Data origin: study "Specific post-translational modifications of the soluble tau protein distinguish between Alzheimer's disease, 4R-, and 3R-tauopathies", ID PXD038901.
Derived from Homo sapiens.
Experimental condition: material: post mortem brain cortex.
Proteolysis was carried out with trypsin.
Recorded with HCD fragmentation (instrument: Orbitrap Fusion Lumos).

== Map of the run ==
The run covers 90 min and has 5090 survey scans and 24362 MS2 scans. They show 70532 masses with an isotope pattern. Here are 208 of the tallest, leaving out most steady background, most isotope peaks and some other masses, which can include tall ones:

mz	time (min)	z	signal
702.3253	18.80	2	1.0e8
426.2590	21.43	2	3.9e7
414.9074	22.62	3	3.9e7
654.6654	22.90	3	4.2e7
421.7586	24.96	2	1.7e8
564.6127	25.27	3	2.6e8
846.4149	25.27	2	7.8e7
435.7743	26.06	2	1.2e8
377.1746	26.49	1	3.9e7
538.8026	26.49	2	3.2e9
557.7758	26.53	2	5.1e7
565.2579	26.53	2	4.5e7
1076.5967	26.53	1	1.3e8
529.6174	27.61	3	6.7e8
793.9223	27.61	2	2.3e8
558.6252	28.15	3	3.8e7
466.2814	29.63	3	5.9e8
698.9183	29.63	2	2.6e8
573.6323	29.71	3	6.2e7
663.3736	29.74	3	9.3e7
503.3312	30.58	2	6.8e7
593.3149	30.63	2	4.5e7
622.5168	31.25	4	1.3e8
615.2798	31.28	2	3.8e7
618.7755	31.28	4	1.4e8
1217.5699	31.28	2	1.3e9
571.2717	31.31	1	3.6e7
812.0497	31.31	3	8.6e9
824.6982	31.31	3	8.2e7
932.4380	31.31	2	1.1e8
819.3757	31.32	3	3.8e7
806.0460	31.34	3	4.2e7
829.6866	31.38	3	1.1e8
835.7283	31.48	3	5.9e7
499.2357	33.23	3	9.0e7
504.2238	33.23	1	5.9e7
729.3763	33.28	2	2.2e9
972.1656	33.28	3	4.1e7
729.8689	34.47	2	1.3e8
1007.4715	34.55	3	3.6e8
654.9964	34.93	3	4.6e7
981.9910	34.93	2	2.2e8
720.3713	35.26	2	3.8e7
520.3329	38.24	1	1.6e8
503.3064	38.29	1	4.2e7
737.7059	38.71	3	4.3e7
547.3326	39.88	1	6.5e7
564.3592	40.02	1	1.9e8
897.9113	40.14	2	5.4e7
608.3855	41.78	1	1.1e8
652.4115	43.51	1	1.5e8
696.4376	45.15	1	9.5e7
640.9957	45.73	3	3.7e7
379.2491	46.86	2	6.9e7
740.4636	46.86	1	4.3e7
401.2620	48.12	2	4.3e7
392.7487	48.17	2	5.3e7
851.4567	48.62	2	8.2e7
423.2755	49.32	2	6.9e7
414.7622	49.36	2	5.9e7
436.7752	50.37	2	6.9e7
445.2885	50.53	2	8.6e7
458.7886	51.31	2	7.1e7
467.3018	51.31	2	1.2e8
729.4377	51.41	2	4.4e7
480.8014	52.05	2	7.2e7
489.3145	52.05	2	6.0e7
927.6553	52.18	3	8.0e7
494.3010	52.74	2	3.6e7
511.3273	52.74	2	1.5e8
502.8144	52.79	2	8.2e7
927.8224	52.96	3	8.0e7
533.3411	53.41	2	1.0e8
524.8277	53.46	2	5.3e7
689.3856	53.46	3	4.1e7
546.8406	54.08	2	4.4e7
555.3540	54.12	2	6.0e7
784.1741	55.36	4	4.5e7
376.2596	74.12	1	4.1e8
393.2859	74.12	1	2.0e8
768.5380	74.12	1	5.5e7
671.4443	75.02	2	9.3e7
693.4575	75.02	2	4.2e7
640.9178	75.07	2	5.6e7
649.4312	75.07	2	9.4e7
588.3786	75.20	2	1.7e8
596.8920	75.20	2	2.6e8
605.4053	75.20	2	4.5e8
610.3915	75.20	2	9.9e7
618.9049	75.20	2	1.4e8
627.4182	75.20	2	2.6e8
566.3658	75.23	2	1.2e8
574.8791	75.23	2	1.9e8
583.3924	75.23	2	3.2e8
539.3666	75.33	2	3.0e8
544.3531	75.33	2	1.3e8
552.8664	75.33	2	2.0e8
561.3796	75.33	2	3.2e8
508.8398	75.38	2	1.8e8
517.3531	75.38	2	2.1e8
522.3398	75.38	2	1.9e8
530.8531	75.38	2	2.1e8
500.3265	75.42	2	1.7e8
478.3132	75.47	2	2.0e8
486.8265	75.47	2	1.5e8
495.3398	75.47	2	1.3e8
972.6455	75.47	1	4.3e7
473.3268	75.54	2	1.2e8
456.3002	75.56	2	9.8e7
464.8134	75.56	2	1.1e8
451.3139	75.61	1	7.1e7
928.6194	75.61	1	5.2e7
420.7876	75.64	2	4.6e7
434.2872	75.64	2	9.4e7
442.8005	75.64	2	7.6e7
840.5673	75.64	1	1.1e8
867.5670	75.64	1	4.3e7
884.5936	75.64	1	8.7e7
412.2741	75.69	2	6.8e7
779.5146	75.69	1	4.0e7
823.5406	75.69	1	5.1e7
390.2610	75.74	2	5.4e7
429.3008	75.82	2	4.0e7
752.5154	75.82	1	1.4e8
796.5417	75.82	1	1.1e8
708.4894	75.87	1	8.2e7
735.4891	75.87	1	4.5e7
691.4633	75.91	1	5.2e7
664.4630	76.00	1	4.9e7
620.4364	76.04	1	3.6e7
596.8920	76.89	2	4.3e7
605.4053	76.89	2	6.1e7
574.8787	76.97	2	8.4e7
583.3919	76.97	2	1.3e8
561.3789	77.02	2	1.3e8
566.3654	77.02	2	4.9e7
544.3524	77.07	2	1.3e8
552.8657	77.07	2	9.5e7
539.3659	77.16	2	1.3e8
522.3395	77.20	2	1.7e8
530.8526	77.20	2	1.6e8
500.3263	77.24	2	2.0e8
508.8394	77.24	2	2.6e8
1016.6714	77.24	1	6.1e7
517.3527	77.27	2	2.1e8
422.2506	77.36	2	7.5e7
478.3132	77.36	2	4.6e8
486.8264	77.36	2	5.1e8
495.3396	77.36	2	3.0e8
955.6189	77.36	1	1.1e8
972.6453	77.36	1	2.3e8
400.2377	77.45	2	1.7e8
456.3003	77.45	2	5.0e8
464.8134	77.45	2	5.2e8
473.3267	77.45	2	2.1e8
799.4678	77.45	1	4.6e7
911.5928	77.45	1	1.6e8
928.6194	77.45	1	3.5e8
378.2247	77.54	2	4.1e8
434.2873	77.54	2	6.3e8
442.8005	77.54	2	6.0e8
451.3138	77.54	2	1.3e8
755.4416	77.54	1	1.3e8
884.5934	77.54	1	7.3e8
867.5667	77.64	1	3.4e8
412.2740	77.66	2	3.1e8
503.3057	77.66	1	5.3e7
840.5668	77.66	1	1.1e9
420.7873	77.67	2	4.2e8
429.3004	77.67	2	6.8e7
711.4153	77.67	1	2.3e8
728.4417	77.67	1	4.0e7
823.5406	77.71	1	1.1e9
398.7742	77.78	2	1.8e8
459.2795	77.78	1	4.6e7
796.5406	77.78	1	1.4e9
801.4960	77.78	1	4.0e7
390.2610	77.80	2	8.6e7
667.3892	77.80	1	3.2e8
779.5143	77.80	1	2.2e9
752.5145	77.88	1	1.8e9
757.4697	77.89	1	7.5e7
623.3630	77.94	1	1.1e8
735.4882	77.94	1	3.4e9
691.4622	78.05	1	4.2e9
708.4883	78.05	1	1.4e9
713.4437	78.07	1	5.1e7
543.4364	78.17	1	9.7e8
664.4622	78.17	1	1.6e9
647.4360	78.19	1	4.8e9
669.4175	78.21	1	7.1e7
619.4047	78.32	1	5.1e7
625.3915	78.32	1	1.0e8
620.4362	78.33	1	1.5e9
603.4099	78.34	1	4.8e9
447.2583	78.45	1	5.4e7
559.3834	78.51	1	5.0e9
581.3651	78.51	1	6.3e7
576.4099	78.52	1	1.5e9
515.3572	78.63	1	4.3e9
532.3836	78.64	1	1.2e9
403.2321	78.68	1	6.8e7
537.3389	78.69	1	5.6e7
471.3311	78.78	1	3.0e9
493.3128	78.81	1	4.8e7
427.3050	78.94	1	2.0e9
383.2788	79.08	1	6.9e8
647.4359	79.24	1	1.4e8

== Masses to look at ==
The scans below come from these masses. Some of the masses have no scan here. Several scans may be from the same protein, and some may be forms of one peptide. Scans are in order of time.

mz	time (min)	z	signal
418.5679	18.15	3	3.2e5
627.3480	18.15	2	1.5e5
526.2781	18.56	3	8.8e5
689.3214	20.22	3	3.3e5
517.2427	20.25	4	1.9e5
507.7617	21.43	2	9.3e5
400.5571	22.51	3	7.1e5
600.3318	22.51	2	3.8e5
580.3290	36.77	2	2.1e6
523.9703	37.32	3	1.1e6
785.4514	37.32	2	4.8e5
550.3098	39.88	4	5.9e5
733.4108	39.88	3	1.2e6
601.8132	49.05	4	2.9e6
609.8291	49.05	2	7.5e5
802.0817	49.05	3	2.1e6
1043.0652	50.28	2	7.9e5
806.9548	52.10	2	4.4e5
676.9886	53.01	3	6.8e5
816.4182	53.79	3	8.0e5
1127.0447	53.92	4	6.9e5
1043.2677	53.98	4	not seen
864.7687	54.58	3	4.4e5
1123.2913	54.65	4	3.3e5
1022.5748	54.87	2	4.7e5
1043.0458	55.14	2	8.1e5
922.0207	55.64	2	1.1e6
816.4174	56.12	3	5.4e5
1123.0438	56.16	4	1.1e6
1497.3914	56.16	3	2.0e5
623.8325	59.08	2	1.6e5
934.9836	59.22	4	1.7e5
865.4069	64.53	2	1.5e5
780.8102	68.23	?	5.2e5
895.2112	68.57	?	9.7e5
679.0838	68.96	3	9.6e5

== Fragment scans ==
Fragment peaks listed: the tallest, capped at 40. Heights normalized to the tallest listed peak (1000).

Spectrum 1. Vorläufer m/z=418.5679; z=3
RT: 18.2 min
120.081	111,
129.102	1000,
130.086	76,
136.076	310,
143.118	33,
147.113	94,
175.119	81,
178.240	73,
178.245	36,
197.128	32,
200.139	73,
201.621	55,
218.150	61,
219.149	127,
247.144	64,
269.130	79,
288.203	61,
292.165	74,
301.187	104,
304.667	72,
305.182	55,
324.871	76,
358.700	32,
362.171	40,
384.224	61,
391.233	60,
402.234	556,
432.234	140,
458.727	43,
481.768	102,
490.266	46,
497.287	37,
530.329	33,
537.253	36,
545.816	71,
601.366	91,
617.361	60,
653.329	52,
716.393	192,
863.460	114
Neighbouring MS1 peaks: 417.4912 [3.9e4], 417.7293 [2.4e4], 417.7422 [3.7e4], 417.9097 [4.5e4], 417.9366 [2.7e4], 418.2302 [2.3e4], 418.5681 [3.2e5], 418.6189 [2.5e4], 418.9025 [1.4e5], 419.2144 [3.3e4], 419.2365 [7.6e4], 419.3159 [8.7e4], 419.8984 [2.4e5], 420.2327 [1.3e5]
First choice: YKVFDAKPSAK 99%
From: Heterogeneous nuclear ribonucleoprotein L-like (HNRNPLL, Q8WVV9)
Peak annotations: 147.113 y1, 218.150 y2, 305.182 y3, 402.234 y4, 201.621 y4++, 530.329 y5, 601.366 y6, 301.187 y6++, 716.393 y7, 358.700 y7++, 863.460 y8, 432.234 y8++, 481.768 y9++, 545.816 y10++, 292.165 b2, 391.233 b3, 653.329 b5, 129.102 y1-H2O, 130.086 y1-NH3, 200.139 y2-H2O, 384.224 y4-H2O, 219.149 int. VF-CO, 247.144 int. VF, 362.171 int. VFD, 490.266 int. KVFD, 120.081 imm(F), 136.076 imm(Y)

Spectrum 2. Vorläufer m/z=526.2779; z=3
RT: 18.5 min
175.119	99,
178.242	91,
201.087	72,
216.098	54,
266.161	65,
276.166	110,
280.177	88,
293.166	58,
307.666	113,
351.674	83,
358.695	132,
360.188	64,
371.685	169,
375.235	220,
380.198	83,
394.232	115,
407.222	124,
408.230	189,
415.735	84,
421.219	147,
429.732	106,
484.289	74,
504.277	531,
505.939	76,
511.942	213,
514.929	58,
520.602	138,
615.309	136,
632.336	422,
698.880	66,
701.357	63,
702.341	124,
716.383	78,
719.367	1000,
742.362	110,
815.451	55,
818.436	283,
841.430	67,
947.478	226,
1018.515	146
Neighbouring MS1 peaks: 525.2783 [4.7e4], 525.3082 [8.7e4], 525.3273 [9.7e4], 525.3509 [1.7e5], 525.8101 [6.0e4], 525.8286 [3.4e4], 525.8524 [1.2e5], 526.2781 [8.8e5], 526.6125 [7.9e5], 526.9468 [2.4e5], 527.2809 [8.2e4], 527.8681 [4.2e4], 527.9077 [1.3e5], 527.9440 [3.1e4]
First choice: [Carbamyl]-HKHIAEVSQEVTR 75%
From: Syntaxin-binding protein 1 (STXBP1, P61764), if the peptide is right
Peak annotations: 175.119 y1, 276.166 y2, 375.235 y3, 504.277 y4, 632.336 y5, 719.367 y6, 360.188 y6++, 818.436 y7, 947.478 y8, 1018.515 y9, 698.880 y12++, 380.198 b6++, 429.732 b7++, 615.309 y5-NH3, 307.666 y5-H2O++, 701.357 y6-H2O, 702.341 y6-NH3, 351.674 y6-NH3++, 742.362 b6-NH3, 371.685 b6-NH3++, 841.430 b7-NH3, 421.219 b7-NH3++, 520.602 prec-NH3+++, 201.087 int. AE, 216.098 int. SQ, 266.161 int. KH

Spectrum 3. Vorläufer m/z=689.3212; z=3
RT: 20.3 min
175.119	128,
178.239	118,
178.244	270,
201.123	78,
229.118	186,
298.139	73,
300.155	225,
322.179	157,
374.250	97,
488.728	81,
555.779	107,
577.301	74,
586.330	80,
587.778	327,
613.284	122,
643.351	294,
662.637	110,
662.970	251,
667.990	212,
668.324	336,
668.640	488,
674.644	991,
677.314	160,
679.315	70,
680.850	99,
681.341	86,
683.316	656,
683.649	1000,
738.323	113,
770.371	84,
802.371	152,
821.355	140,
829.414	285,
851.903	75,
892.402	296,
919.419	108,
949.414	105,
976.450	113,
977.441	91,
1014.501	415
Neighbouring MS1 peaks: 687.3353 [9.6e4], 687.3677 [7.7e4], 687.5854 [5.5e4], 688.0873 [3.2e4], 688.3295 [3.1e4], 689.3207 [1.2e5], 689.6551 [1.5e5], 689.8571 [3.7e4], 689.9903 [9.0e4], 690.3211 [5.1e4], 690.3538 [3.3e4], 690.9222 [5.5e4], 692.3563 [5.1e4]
First choice: LDAYKADDPTM[Oxidation]GEGPDKAR 99%
From: Syntaxin-binding protein 1 (STXBP1, P61764)
Peak annotations: 175.119 y1, 374.250 y3, 586.330 y5, 643.351 y6, 322.179 y6++, 829.414 y8, 976.450 y9, 488.728 y9++, 587.778 y11++, 738.323 y14++, 802.371 y15++, 919.419 y17++, 613.284 y17+++, 229.118 b2, 300.155 b3, 892.402 b8, 555.779 y11-CH4SO++, 770.371 y15-CH4SO++, 201.123 a2, 667.990 prec-CH4SO+++, 683.316 prec-H2O+++, 683.649 prec-NH3+++, 668.324 prec-CH4SO+++ isotope

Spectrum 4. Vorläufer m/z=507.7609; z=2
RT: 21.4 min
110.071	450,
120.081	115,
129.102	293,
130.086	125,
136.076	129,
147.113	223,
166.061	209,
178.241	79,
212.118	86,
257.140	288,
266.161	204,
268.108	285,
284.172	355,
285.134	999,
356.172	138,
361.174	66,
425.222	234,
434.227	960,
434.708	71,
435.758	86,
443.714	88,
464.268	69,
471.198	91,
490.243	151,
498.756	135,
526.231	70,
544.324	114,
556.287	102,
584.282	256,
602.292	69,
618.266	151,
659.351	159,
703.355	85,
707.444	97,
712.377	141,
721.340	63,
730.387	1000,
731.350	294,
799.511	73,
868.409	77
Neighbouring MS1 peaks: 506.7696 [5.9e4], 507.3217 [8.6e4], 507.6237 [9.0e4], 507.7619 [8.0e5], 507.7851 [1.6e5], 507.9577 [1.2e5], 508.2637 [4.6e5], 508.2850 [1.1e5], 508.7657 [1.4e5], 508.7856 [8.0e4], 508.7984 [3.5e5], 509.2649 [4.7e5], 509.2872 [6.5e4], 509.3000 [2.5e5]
First choice: FHADFIHK 99%
From: Serine hydrolase BPHL (BPHL, Q86WA6)
Peak annotations: 147.113 y1, 284.172 y2, 544.324 y4, 659.351 y5, 730.387 y6, 434.227 y7++, 285.134 b2, 356.172 b3, 471.198 b4, 618.266 b5, 731.350 b6, 868.409 b7, 434.708 b7++, 129.102 y1-H2O, 130.086 y1-NH3, 266.161 y2-H2O, 712.377 y6-H2O, 425.222 y7-H2O++, 257.140 a2, 703.355 a6, 498.756 prec-H2O++, 110.071 imm(H), 120.081 imm(F)

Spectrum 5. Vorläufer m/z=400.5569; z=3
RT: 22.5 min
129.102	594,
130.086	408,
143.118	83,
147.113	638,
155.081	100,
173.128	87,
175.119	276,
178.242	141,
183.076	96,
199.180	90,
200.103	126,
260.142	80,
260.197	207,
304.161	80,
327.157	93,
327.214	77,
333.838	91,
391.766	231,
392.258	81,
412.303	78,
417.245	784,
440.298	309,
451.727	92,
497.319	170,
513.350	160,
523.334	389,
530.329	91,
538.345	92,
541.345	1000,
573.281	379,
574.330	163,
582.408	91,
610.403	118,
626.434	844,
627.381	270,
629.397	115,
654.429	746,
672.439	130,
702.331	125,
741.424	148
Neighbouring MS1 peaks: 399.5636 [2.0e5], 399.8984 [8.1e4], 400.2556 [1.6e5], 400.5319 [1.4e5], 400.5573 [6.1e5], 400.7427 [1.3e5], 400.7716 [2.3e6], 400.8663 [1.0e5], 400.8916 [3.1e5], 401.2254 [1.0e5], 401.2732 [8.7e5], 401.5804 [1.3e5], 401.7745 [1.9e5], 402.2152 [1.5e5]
First choice: AQMKNPILER 99%
From: Syntaxin-binding protein 1 (STXBP1, P61764)
Peak annotations: 175.119 y1, 304.161 y2, 417.245 y3, 530.329 y4, 627.381 y5, 741.424 y6, 200.103 b2, 573.281 b5, 183.076 b2-NH3, 327.157 b6-NH3++
Likely also present: RGILTLK/2 at m/z 400.77, with 147.113 y1, 260.197 y2, 327.214 b3, 440.298 b4, 541.345 b5, 654.429 b6

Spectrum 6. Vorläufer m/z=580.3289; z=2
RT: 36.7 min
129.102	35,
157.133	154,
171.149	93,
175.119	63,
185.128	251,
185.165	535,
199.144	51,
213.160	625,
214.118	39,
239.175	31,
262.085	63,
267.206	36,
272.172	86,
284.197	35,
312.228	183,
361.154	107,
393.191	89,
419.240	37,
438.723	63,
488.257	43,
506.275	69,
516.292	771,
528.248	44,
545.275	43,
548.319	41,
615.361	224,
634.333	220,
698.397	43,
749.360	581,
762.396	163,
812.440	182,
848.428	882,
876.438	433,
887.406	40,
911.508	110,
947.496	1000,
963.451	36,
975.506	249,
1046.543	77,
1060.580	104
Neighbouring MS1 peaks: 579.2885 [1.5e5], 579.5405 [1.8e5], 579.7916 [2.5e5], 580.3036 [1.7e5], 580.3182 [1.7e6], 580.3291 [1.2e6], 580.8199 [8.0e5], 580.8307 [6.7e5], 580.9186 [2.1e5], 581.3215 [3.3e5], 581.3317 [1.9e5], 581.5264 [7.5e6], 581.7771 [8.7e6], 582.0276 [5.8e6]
First choice: VLVVDQLSMR 99%
From: Syntaxin-binding protein 1 (STXBP1, P61764)
Peak annotations: 175.119 y1, 393.191 y3, 506.275 y4, 634.333 y5, 749.360 y6, 848.428 y7, 947.496 y8, 1060.580 y9, 213.160 b2, 312.228 b3, 185.165 a2, 171.149 int. VV-CO, 199.144 int. VV

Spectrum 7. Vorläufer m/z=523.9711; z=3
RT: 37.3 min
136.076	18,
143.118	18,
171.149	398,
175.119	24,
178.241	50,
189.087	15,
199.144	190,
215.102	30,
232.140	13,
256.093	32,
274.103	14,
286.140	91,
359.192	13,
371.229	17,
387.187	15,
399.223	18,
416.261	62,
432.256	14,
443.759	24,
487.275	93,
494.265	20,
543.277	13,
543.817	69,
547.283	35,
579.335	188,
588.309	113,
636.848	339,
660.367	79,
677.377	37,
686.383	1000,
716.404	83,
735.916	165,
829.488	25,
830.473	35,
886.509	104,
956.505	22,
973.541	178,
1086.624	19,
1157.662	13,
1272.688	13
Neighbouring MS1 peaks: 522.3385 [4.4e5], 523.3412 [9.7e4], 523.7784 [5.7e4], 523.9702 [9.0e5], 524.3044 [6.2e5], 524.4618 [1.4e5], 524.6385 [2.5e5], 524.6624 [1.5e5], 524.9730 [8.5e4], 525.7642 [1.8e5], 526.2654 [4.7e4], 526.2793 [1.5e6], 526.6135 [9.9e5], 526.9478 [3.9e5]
First choice: VVVDALSGLKGDLAGR 99%
From: Creatine kinase U-type, mitochondrial (CKMT1A, P12532)
Peak annotations: 175.119 y1, 232.140 y2, 416.261 y4, 588.309 y6, 716.404 y7, 829.488 y8, 886.509 y9, 443.759 y9++, 973.541 y10, 487.275 y10++, 1086.624 y11, 543.817 y11++, 1157.662 y12, 579.335 y12++, 1272.688 y13, 636.848 y13++, 686.383 y14++, 735.916 y15++, 199.144 b2, 677.377 y14-H2O++, 171.149 a2, 215.102 int. VD, 286.140 int. VDA, 371.229 int. LSGL, 387.187 int. DALS, 399.223 int. VDAL

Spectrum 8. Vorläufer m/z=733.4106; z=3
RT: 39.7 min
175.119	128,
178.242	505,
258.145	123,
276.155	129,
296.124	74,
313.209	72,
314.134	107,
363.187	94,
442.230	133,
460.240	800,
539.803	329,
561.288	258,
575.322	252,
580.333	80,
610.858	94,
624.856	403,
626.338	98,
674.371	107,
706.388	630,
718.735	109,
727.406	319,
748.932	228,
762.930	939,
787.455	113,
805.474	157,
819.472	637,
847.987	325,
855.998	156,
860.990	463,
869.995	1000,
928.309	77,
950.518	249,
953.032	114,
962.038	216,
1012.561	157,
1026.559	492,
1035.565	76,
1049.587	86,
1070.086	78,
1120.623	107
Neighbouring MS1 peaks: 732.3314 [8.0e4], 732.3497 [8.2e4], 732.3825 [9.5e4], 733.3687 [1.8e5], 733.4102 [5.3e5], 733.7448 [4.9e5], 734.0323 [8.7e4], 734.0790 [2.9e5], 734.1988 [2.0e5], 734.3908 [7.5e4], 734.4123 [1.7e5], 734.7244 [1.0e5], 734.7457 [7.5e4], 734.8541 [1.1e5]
First choice: RREPLPSLEAVYLITPSEK 99%
From: Syntaxin-binding protein 1 (STXBP1, P61764)
Peak annotations: 276.155 y2, 363.187 y3, 460.240 y4, 561.288 y5, 674.371 y6, 787.455 y7, 950.518 y8, 1049.587 y9, 1120.623 y10, 313.209 b2, 539.803 b9++, 575.322 b10++, 624.856 b11++, 706.388 b12++, 762.930 b13++, 819.472 b14++, 869.995 b15++, 962.038 b17++, 1026.559 b18++, 258.145 y2-H2O, 442.230 y4-H2O, 1012.561 y18-H2O++, 860.990 b15-H2O++, 953.032 b17-H2O++, 727.406 prec-H2O+++, 296.124 int. PSE-H2O, 314.134 int. PSE

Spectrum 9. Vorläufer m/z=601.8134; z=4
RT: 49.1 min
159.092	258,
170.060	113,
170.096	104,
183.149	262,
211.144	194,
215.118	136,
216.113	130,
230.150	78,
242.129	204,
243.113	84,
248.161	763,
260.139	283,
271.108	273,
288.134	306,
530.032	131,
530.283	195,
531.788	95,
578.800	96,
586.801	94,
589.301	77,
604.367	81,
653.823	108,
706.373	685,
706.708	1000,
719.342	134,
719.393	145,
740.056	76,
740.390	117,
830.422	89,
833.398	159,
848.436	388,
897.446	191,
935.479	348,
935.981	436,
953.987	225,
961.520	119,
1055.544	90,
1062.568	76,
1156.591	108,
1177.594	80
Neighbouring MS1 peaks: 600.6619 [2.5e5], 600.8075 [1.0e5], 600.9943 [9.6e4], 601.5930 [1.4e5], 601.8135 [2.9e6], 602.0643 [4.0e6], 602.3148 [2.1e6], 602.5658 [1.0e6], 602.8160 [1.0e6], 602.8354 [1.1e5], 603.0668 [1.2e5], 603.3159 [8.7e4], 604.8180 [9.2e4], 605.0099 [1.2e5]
First choice: WTPIIKDIMEDTIEDKLDTK 99%
From: Syntaxin-binding protein 1 (STXBP1, P61764)
Peak annotations: 248.161 y2, 604.367 y5, 719.393 y6, 848.436 y7, 961.520 y8, 1062.568 y9, 531.788 y9++, 1177.594 y10, 589.301 y10++, 653.823 y11++, 719.342 y12++, 833.398 y14++, 897.446 y15++, 953.987 y16++, 706.373 y18+++, 530.032 y18++++, 740.056 y19+++, 288.134 b2, 230.150 y2-H2O, 830.422 y7-H2O, 260.139 a2, 183.149 int. PI-CO, 211.144 int. PI, 159.092 imm(W), 530.283 y18++++ isotope, 706.708 y18+++ isotope, 740.390 y19+++ isotope

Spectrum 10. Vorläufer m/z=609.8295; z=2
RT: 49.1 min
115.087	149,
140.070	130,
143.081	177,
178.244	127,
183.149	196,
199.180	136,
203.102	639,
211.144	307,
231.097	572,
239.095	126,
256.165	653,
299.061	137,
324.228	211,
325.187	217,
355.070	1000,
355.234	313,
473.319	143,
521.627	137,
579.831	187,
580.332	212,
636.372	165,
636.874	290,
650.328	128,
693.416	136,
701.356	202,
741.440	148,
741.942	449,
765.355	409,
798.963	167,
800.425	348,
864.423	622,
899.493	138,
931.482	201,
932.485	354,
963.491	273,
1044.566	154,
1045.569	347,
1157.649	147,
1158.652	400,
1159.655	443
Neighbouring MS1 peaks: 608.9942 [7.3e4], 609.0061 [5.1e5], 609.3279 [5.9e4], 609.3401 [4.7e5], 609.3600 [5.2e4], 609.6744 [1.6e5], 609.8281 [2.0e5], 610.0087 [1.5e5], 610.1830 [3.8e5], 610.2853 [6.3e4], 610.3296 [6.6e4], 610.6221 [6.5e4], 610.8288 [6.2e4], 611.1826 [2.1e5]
First choice: [Carbamyl]-VLVVDQLSM[Oxidation]R 85%
From: Syntaxin-binding protein 1 (STXBP1, P61764)
Peak annotations: 650.328 y5, 765.355 y6, 864.423 y7, 963.491 y8, 143.081 b1, 256.165 b2, 355.234 b3, 701.356 y6-CH4SO, 800.425 y7-CH4SO, 899.493 y8-CH4SO, 115.087 a1

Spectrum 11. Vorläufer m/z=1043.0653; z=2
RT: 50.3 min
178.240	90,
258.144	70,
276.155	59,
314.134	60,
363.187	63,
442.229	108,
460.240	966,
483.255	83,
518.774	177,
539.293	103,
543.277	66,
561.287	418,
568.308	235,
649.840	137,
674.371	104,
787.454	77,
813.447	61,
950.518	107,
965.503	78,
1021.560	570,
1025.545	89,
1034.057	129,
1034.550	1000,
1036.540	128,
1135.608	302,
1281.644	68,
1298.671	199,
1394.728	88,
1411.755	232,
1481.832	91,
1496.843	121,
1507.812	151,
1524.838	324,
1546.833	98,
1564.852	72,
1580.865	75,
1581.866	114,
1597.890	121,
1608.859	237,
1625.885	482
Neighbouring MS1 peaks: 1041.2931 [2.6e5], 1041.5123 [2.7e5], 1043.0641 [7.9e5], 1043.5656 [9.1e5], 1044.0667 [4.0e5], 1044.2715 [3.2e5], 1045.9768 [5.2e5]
First choice: none found

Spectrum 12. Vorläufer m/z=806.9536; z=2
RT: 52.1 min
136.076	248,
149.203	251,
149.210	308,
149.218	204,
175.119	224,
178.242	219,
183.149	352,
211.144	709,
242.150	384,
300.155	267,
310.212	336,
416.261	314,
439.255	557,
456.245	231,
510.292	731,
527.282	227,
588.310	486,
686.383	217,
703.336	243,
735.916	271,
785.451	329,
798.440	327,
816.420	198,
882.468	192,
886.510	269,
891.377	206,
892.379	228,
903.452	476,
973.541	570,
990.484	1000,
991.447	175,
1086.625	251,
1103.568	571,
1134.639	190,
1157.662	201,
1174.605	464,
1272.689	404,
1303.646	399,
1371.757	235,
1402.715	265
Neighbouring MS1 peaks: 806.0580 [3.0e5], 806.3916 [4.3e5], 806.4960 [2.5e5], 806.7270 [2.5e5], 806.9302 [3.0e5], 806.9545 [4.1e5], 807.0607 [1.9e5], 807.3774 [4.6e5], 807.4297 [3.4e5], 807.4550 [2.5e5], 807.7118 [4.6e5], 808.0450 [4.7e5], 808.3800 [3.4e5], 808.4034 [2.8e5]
Compared with scan 7, the neutral mass is about 43.00 Da heavier. The peaks in common include scan 7's y6, y9, y10, y11, y12, y13, y14++ and y15++. Shifted by that mass: scan 7's b2 to 242.150.
First choice: [Carbamyl]-VVVDALSGLKGDLAGR 75%
From: Creatine kinase U-type, mitochondrial (CKMT1A, P12532), if the peptide is right
Peak annotations: 175.119 y1, 416.261 y4, 588.310 y6, 886.510 y9, 973.541 y10, 1086.625 y11, 1157.662 y12, 1272.689 y13, 1371.757 y14, 686.383 y14++, 735.916 y15++, 242.150 b2, 456.245 b4, 527.282 b5, 798.440 prec-NH3++, 300.155 int. DAL

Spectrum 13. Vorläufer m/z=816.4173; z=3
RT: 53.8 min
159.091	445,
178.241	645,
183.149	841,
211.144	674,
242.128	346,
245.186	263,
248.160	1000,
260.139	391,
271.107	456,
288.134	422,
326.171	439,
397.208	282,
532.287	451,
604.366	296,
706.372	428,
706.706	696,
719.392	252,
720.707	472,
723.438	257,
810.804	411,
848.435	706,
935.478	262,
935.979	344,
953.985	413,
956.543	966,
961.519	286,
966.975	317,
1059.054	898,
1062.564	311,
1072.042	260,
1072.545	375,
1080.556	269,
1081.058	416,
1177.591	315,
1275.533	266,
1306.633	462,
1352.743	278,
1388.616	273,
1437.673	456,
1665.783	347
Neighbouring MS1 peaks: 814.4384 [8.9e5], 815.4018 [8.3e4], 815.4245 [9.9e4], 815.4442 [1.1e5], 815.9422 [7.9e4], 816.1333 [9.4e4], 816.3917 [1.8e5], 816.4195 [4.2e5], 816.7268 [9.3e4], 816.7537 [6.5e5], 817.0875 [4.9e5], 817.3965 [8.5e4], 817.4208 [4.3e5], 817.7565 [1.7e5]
Relative to scan 9, the neutral mass is about 43.01 Da heavier. Recurring here: that scan's b2, y2, y5, y6, y7, y8, y9 and y10. Shifted by that mass, divided by the ion's charge: that scan's y18+++ to 720.707.
First choice: WTPIIK[Carbamyl]DIMEDTIEDKLDTK 70%; [Carbamyl]-WTPIIKDIMEDTIEDKLDTK 10%
The doubt is over which residue is modified.
From: Syntaxin-binding protein 1 (STXBP1, P61764), if the peptide is right
Peak annotations for the first candidate: 248.160 y2, 604.366 y5, 719.392 y6, 848.435 y7, 961.519 y8, 1062.564 y9, 1177.591 y10, 1306.633 y11, 1437.673 y12, 1665.783 y14, 1080.556 y18++, 720.707 y18+++, 288.134 b2, 966.975 y16-NH3++, 1072.042 y18-NH3++, 260.139 a2, 723.438 int. PIIK[Carbamyl]DI, 159.091 imm(W), 1072.545 y18-NH3++ isotope, 1081.058 y18++ isotope

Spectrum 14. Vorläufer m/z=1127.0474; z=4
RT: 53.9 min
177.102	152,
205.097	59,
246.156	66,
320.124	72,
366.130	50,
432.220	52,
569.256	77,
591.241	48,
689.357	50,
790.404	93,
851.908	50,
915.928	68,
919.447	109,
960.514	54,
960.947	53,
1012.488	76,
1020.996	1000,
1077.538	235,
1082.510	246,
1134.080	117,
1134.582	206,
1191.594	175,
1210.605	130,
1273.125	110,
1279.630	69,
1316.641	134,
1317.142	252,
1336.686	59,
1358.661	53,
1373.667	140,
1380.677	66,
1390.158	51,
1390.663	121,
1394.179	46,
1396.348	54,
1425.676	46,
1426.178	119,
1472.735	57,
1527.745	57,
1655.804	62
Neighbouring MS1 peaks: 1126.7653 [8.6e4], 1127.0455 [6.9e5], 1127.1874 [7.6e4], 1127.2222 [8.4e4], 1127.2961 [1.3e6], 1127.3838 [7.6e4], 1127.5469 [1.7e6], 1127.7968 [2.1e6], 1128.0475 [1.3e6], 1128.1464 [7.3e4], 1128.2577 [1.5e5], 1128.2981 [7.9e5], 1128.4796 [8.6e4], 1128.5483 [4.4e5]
First choice: GFDPSSPVLHELTFQAM[Oxidation]SYDLLPIENDVYKYETSGIGEAR 99%
From: Syntaxin-binding protein 1 (STXBP1, P61764)
Peak annotations: 246.156 y2, 432.220 y4, 689.357 y7, 790.404 y8, 919.447 y9, 1082.510 y10, 1210.605 y11, 1373.667 y12, 1472.735 y13, 915.928 y16++, 1020.996 y18++, 1077.538 y19++, 1134.080 y20++, 1191.594 y21++, 1273.125 y22++, 1316.641 y23++, 1390.158 y24++, 1425.676 y25++, 205.097 b2, 320.124 b3, 591.241 b6, 1279.630 b12, 1380.677 b13, 1527.745 b14, 1655.804 b15, 1358.661 b36+++, 1012.488 y18-NH3++, 177.102 a2, 366.130 int. SYD, 569.256 int. PIEND, 1134.582 y20++ isotope, 1317.142 y23++ isotope, 1390.663 y24++ isotope, 1426.178 y25++ isotope

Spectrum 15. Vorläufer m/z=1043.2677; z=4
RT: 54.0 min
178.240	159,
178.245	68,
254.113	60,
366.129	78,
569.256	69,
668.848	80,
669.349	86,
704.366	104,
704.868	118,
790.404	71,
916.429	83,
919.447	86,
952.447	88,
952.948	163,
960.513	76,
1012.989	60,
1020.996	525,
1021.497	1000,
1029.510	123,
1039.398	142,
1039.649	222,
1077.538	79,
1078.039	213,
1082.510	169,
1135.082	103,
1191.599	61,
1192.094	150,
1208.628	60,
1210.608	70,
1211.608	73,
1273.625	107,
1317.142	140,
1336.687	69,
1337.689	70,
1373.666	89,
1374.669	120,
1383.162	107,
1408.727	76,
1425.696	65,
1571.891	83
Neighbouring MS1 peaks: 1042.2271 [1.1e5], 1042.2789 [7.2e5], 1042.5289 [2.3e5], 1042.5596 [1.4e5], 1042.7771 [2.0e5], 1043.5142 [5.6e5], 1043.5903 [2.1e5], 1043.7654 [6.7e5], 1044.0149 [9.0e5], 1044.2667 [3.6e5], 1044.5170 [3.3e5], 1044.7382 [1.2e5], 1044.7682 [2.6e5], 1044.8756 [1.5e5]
Against scan 14, the neutral mass is about 335.12 Da lighter. Shared peaks include that scan's y8, y9, y10, y11, y12, y18++, y19++ and y21++.
First choice: PSSPVLHELTFQAMSYDLLPIENDVYKYETSGIGEAR 90%
From: Syntaxin-binding protein 1 (STXBP1, P61764)
Peak annotations: 790.404 y8, 919.447 y9, 1082.510 y10, 1210.608 y11, 1373.666 y12, 1020.996 y18++, 1077.538 y19++, 1191.599 y21++, 960.513 b9, 1208.628 b11, 1336.687 b12, 668.848 b12++, 704.366 b13++, 952.447 b17++, 254.113 b3-H2O, 366.129 int. SYD, 569.256 int. PIEND, 669.349 b12++ isotope, 704.868 b13++ isotope, 952.948 b17++ isotope, 1021.497 y18++ isotope, 1192.094 y21++ isotope, 1211.608 y11 isotope, 1337.689 b12 isotope, 1374.669 y12 isotope

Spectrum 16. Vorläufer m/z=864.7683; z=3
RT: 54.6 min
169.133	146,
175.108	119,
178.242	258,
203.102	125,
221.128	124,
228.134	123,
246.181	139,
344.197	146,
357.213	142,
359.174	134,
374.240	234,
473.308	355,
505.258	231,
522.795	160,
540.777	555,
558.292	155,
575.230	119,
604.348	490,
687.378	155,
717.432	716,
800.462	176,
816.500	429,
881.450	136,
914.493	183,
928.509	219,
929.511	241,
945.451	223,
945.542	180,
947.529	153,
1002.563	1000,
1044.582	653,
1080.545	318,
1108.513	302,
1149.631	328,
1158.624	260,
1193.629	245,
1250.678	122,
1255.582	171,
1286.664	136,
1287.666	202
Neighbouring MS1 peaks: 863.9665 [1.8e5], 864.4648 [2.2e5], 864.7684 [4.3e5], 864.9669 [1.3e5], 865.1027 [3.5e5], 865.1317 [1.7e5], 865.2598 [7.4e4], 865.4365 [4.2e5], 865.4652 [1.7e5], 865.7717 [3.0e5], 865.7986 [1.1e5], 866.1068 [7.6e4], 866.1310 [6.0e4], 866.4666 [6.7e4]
First choice: TTEQDLKEYFSTFGEVLMVQVK 99%
From: TAR DNA-binding protein 43 (TARDBP, Q13148)
Peak annotations: 246.181 y2, 374.240 y3, 473.308 y4, 604.348 y5, 717.432 y6, 816.500 y7, 945.542 y8, 1002.563 y9, 1149.631 y10, 1250.678 y11, 203.102 b2, 575.230 b5, 945.451 b8, 1108.513 b9, 1255.582 b10, 357.213 y3-NH3, 928.509 y8-NH3, 175.108 a2, 228.134 int. VQ, 344.197 int. VLM, 359.174 int. MVQ, 929.511 y8-NH3 isotope

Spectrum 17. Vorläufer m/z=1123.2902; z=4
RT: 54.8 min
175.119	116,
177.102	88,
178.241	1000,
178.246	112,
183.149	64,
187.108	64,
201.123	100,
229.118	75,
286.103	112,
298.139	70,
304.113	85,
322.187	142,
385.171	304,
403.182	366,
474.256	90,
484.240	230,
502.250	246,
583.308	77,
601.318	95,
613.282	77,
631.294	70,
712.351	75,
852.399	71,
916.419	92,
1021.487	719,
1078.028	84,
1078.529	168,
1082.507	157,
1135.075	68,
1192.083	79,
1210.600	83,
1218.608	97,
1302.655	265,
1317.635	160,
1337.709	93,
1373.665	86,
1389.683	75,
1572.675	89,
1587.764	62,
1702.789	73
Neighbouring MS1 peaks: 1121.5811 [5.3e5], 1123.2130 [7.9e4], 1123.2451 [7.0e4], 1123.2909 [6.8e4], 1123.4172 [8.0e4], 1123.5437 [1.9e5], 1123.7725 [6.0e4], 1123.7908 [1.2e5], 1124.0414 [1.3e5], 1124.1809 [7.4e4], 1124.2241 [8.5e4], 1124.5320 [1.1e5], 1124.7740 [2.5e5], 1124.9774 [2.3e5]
Relative to scan 14, the neutral mass is about 15.03 Da lighter. The peaks in common include that scan's y10, y11 and y12.
First choice: GFDPSSPVLHELTFQAMSYDLLPIEN[Deamidated]DVYKYETSGIGEAR 90%
From: Syntaxin-binding protein 1 (STXBP1, P61764)
Peak annotations: 175.119 y1, 1082.507 y10, 1210.600 y11, 1373.665 y12, 1587.764 y14, 1702.789 y15, 916.419 y16++, 1021.487 y18++, 1078.028 y19++, 1192.083 y21++, 177.102 a2, 1078.529 y19++ isotope

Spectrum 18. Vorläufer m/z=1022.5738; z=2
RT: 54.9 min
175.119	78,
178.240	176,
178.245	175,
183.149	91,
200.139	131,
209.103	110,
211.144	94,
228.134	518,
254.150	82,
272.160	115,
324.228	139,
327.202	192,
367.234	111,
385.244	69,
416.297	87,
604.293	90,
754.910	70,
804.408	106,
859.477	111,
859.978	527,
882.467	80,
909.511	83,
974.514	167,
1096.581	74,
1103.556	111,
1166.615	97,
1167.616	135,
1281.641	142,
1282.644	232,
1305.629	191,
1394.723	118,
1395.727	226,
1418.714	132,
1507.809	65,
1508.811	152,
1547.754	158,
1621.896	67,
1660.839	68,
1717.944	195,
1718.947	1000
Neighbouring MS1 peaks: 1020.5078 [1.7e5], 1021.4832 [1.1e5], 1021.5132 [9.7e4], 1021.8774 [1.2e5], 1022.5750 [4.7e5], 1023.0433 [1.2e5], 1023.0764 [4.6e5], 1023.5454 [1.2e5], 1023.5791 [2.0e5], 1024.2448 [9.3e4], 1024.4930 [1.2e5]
First choice: [Carbamyl]-AIVPILLDANVSTYDKIR 75%
From: Syntaxin-binding protein 1 (STXBP1, P61764), if the peptide is right
Peak annotations: 175.119 y1, 416.297 y3, 882.467 y7, 1166.615 y10, 1281.641 y11, 1394.723 y12, 1507.809 y13, 1717.944 y15, 859.477 y15++, 228.134 b2, 327.202 b3, 200.139 a2, 324.228 int. PIL, 1167.616 y10 isotope

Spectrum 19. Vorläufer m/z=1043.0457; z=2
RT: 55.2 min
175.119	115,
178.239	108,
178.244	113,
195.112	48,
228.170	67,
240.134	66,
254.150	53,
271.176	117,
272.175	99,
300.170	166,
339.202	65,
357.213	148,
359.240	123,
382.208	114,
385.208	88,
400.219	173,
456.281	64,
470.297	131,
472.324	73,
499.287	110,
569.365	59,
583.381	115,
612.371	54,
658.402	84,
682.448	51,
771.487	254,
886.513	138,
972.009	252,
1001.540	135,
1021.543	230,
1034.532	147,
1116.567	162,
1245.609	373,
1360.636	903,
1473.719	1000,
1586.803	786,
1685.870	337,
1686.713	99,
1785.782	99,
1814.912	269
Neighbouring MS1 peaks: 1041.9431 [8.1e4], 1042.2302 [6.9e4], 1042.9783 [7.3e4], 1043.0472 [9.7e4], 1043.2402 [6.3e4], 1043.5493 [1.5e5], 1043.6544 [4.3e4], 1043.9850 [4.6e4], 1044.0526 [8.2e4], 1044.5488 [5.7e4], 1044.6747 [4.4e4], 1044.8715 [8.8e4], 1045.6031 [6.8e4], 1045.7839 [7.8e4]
First choice: [Carbamyl]-VKEVLLDEDDDLWIALR 85%
From: Syntaxin-binding protein 1 (STXBP1, P61764)
Peak annotations: 175.119 y1, 359.240 y3, 472.324 y4, 658.402 y5, 771.487 y6, 886.513 y7, 1001.540 y8, 1116.567 y9, 1245.609 y10, 1360.636 y11, 1473.719 y12, 1586.803 y13, 1685.870 y14, 1814.912 y15, 972.009 y16++, 271.176 b2, 400.219 b3, 499.287 b4, 612.371 b5, 254.150 b2-NH3, 382.208 b3-H2O, 1034.532 prec-NH3++, 272.175 int. LW-CO, 300.170 int. LW, 339.202 int. KEV-H2O, 357.213 int. KEV, 470.297 int. KEVL

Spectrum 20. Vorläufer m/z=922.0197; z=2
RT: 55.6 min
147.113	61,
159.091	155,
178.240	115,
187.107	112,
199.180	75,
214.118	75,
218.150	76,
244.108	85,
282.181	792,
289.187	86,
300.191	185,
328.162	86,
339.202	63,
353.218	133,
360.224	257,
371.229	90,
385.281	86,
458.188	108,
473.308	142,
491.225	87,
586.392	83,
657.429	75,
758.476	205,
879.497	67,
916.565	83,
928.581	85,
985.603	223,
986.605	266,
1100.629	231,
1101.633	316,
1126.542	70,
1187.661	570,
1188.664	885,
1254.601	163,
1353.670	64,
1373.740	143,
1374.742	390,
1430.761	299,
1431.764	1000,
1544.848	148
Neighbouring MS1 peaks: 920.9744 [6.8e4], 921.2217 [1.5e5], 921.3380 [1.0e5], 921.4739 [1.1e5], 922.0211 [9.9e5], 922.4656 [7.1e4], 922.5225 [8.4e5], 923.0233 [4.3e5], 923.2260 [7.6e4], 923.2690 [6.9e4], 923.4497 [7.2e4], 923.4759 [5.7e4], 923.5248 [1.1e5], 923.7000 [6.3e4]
First choice: VSLLGWSDGGITALIAAAK 99%
From: Serine hydrolase BPHL (BPHL, Q86WA6)
Peak annotations: 147.113 y1, 218.150 y2, 289.187 y3, 360.224 y4, 473.308 y5, 586.392 y6, 657.429 y7, 758.476 y8, 928.581 y10, 985.603 y11, 1100.629 y12, 1187.661 y13, 1373.740 y14, 1430.761 y15, 187.107 b2, 300.191 b3, 282.181 b3-H2O, 214.118 int. AAA, 244.108 int. GW, 371.229 int. SLLG, 159.091 imm(W), 986.605 y11 isotope, 1101.633 y12 isotope

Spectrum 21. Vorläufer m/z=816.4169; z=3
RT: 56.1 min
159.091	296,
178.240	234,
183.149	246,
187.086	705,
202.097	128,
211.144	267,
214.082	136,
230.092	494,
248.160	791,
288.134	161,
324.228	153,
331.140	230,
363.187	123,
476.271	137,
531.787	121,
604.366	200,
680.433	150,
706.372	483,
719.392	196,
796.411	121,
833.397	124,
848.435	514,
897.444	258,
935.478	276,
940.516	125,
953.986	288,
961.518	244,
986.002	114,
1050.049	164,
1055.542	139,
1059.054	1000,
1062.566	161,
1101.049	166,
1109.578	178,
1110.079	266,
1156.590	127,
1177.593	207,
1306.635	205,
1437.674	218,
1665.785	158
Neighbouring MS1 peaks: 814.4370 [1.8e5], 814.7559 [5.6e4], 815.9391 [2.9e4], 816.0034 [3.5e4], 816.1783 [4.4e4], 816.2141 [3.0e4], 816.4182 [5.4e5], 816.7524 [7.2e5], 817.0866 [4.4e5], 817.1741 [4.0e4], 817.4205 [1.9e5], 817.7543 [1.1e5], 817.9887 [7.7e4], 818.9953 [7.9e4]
Against scan 9, the neutral mass is about 43.00 Da heavier. Shared peaks include scan 9's y8, y9, y9++, y10, y14++, y15++, y16++ and y18+++. Shifted by that mass: that scan's b2 to 331.140.
First choice: [Carbamyl]-WTPIIKDIMEDTIEDKLDTK 85%
From: Syntaxin-binding protein 1 (STXBP1, P61764)
Peak annotations: 248.160 y2, 363.187 y3, 476.271 y4, 604.366 y5, 719.392 y6, 848.435 y7, 961.518 y8, 1062.566 y9, 531.787 y9++, 1177.593 y10, 1306.635 y11, 1437.674 y12, 1665.785 y14, 833.397 y14++, 897.444 y15++, 953.986 y16++, 1059.054 y18++, 706.372 y18+++, 1109.578 y19++, 230.092 b1, 331.140 b2, 1050.049 y18-H2O++, 202.097 a1, 183.149 int. PI-CO, 211.144 int. PI, 324.228 int. PII, 680.433 int. PIIKDI, 159.091 imm(W), 1110.079 y19++ isotope

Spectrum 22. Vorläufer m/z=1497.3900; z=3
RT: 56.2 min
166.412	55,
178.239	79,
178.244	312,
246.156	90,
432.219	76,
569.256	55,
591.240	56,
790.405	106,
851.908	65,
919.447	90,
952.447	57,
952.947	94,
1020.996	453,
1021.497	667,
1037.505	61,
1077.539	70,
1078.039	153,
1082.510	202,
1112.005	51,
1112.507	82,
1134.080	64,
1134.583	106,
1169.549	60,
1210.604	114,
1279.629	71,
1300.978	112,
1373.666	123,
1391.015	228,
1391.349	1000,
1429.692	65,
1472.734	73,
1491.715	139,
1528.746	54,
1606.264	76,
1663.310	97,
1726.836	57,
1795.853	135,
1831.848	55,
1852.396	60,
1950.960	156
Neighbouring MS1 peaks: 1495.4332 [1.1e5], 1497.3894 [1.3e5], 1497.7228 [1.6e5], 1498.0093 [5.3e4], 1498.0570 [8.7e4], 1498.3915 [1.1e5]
Same neutral mass as scan 17, in a different charge state. The peaks in common include scan 17's y10, y11, y12, y18++ and y19++.
First choice: GFDPSSPVLHELTFQAMSYDLLPIEN[Deamidated]DVYKYETSGIGEAR 70%; GFDPSSPVLHELTFQAMSYDLLPIENDVYKYETSGIGEAR as its M+1 isotope 15%
From: Syntaxin-binding protein 1 (STXBP1, P61764)
Peak annotations for the first candidate: 246.156 y2, 432.219 y4, 790.405 y8, 919.447 y9, 1082.510 y10, 1210.604 y11, 1373.666 y12, 1472.734 y13, 1831.848 y16, 1021.497 y18++, 1078.039 y19++, 1134.583 y20++, 1606.264 y28++, 1795.853 y31++, 1852.396 y32++, 1391.015 y37+++, 591.240 b6, 1037.505 b10, 1279.629 b12, 1726.836 b16, 1112.005 b20++, 1491.715 prec-NH3+++, 1112.507 b20++ isotope, 1391.349 y37+++ isotope

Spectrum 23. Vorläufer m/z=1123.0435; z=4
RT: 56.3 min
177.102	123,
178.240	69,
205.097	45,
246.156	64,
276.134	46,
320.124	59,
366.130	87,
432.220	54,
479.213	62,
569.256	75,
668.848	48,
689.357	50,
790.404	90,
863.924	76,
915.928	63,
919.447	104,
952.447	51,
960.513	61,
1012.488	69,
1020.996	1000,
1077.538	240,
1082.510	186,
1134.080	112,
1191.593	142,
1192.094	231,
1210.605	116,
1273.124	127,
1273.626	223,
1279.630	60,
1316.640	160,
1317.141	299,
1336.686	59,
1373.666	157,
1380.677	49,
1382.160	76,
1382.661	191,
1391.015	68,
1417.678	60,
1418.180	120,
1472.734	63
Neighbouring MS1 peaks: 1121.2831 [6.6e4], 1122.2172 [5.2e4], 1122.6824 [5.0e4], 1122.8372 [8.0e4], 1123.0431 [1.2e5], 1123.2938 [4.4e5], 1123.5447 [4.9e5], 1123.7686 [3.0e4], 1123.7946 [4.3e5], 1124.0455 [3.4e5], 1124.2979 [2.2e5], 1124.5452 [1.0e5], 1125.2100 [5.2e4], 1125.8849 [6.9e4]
Relative to scan 17, the neutral mass is about 0.99 Da lighter. Recurring here: that scan's y10, y11 and y12. Shifted by that mass, divided by the ion's charge: that scan's y16++ to 915.928, y18++ to 1020.996, y19++ to 1077.538, y21++ to 1191.593.
First choice: GFDPSSPVLHELTFQAMSYDLLPIENDVYKYETSGIGEAR 99%
From: Syntaxin-binding protein 1 (STXBP1, P61764)
Peak annotations: 246.156 y2, 432.220 y4, 689.357 y7, 790.404 y8, 919.447 y9, 1082.510 y10, 1210.605 y11, 1373.666 y12, 1472.734 y13, 915.928 y16++, 1020.996 y18++, 1077.538 y19++, 1134.080 y20++, 1191.593 y21++, 1273.124 y22++, 1316.640 y23++, 1382.160 y24++, 1417.678 y25++, 205.097 b2, 320.124 b3, 1279.630 b12, 1380.677 b13, 863.924 b16++, 1273.626 b23++, 1012.488 y18-NH3++, 177.102 a2, 276.134 int. FQ, 366.130 int. SYD, 479.213 int. SYDL, 569.256 int. PIEND, 1192.094 y21++ isotope, 1317.141 y23++ isotope, 1382.661 y24++ isotope, 1418.180 y25++ isotope

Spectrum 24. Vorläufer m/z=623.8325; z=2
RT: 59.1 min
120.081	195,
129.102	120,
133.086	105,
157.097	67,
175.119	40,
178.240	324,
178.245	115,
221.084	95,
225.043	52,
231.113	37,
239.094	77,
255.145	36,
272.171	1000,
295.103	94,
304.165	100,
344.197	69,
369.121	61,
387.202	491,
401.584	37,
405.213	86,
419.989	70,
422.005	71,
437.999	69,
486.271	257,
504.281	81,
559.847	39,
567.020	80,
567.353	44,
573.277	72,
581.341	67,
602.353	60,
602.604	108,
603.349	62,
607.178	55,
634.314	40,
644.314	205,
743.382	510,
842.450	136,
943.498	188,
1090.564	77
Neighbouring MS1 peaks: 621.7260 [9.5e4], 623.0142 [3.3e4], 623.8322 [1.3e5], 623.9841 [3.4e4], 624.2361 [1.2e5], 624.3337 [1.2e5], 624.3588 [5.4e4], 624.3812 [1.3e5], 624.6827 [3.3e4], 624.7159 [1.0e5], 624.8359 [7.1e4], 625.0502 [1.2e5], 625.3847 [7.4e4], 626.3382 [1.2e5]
First choice: [Carbamyl]-LFTVVAWDPR 90%
From: Serine hydrolase BPHL (BPHL, Q86WA6)
Peak annotations: 175.119 y1, 272.171 y2, 387.202 y3, 573.277 y4, 644.314 y5, 743.382 y6, 842.450 y7, 943.498 y8, 1090.564 y9, 157.097 b1, 304.165 b2, 405.213 b3, 504.281 b4, 603.349 b5, 255.145 y2-NH3, 486.271 b4-H2O, 129.102 a1, 120.081 imm(F)

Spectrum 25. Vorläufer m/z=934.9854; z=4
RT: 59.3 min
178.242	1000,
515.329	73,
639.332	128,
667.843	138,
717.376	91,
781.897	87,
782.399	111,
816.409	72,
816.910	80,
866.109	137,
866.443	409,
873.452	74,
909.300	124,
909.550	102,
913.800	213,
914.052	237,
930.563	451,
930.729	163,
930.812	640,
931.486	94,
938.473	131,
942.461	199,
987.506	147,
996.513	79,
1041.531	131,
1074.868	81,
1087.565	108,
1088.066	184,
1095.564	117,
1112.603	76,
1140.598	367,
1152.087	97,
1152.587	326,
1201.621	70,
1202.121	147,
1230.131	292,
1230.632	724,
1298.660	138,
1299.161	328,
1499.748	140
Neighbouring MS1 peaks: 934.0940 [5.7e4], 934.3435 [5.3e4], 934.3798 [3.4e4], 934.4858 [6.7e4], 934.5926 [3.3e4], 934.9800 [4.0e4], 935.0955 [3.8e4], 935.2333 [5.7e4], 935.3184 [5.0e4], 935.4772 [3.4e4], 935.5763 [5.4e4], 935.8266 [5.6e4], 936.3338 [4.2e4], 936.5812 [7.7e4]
First choice: SRDVAQLGDVVHGVESLVELLGWTEEMRDLVQR as its M+1 isotope 90%
From: NAD-dependent protein deacetylase sirtuin-3, mitochondrial (SIRT3, Q9NTG7)
Peak annotations: 515.329 y4, 816.910 y13++, 873.452 y14++, 987.506 y16++, 1087.565 y18++, 1152.087 y19++, 1201.621 y20++, 1230.131 y21++, 1298.660 y22++, 866.109 y22+++, 942.461 b9, 1041.531 b10, 1140.598 b11, 639.332 b12++, 667.843 b13++, 717.376 b14++, 781.897 b15++, 931.486 b18++, 816.409 b16-H2O++, 1112.603 a11, 782.399 b15++ isotope, 866.443 y22+++ isotope, 1088.066 y18++ isotope, 1152.587 y19++ isotope, 1202.121 y20++ isotope, 1230.632 y21++ isotope, 1299.161 y22++ isotope

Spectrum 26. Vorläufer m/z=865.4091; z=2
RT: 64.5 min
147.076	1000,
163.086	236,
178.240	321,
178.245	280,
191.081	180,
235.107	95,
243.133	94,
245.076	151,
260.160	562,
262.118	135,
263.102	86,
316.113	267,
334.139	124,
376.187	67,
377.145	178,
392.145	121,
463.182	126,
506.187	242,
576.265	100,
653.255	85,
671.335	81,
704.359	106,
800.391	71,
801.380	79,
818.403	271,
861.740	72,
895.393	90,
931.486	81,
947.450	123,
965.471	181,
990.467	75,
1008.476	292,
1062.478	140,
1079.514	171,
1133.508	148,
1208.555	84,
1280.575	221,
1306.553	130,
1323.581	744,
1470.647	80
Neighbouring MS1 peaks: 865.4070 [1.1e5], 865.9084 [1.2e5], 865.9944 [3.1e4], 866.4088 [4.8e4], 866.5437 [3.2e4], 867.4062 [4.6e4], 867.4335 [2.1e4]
First choice: [Carbamyl]-FADEFNKLAEDFLQ 85%
From: Serine hydrolase BPHL (BPHL, Q86WA6)
Peak annotations: 147.076 y1, 260.160 y2, 191.081 b1, 262.118 b2, 377.145 b3, 506.187 b4, 653.255 b5, 895.393 b7, 1008.476 b8, 1079.514 b9, 1208.555 b10, 1323.581 b11, 1470.647 b12, 243.133 y2-NH3, 990.467 b8-H2O, 1062.478 b9-NH3, 1306.553 b11-NH3, 163.086 a1, 235.107 int. DF-CO, 245.076 int. DE, 263.102 int. DF, 316.113 int. ADE, 376.187 int. DFL, 392.145 int. DEF, 463.182 int. ADEF

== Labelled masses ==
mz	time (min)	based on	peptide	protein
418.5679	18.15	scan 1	YKVFDAKPSAK	HNRNPLL
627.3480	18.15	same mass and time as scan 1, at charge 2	YKVFDAKPSAK	HNRNPLL
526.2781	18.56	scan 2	[Carbamyl]-HKHIAEVSQEVTR (uncertain)	STXBP1, if the peptide is right
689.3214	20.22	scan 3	LDAYKADDPTM[Oxidation]GEGPDKAR	STXBP1
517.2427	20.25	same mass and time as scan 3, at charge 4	LDAYKADDPTM[Oxidation]GEGPDKAR	STXBP1
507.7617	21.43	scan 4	FHADFIHK	BPHL
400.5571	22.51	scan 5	AQMKNPILER	STXBP1
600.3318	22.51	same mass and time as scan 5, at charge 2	AQMKNPILER	STXBP1
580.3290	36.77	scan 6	VLVVDQLSMR	STXBP1
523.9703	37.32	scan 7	VVVDALSGLKGDLAGR	CKMT1A
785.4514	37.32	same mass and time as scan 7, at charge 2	VVVDALSGLKGDLAGR	CKMT1A
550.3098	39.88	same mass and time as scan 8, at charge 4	RREPLPSLEAVYLITPSEK	STXBP1
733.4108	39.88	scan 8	RREPLPSLEAVYLITPSEK	STXBP1
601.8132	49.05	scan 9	WTPIIKDIMEDTIEDKLDTK	STXBP1
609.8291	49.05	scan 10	[Carbamyl]-VLVVDQLSM[Oxidation]R	STXBP1
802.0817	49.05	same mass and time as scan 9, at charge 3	WTPIIKDIMEDTIEDKLDTK	STXBP1
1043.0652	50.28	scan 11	unlabelled	-
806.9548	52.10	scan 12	[Carbamyl]-VVVDALSGLKGDLAGR (uncertain)	CKMT1A, if the peptide is right
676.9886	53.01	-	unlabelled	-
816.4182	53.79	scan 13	WTPIIK[Carbamyl]DIMEDTIEDKLDTK (uncertain)	STXBP1, if the peptide is right
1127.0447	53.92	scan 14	GFDPSSPVLHELTFQAM[Oxidation]SYDLLPIENDVYKYETSGIGEAR	STXBP1
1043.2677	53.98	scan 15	PSSPVLHELTFQAMSYDLLPIENDVYKYETSGIGEAR	STXBP1
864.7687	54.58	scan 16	TTEQDLKEYFSTFGEVLMVQVK	TARDBP
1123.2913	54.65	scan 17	GFDPSSPVLHELTFQAMSYDLLPIEN[Deamidated]DVYKYETSGIGEAR	STXBP1
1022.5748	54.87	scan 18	[Carbamyl]-AIVPILLDANVSTYDKIR (uncertain)	STXBP1, if the peptide is right
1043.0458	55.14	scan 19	[Carbamyl]-VKEVLLDEDDDLWIALR	STXBP1
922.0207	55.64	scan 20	VSLLGWSDGGITALIAAAK	BPHL
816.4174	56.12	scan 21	[Carbamyl]-WTPIIKDIMEDTIEDKLDTK	STXBP1
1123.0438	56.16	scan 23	GFDPSSPVLHELTFQAMSYDLLPIENDVYKYETSGIGEAR	STXBP1
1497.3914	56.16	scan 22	GFDPSSPVLHELTFQAMSYDLLPIEN[Deamidated]DVYKYETSGIGEAR (modification uncertain)	STXBP1
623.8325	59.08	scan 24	[Carbamyl]-LFTVVAWDPR	BPHL
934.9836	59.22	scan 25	SRDVAQLGDVVHGVESLVELLGWTEEMRDLVQR as its M+1 isotope	SIRT3
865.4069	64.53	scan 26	[Carbamyl]-FADEFNKLAEDFLQ	BPHL
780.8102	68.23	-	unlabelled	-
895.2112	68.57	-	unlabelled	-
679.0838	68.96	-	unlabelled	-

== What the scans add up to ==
- Scans 3, 5, 6, 8, 9, 10, 14, 15, 17, 19, 21, 22 and 23: 8 peptides of Syntaxin-binding protein 1 (STXBP1, P61764). These scans cover residues 30-39, 64-82, 162-171, 209-227, 236-292 and 478-497 of its 594 residues. Scans 2, 13 and 18 may belong here too.
- Scans 4, 20, 24 and 26: 4 peptides of Serine hydrolase BPHL (BPHL, Q86WA6). These scans cover residues 88-97, 133-151, 250-257 and 278-291 of its 291 residues.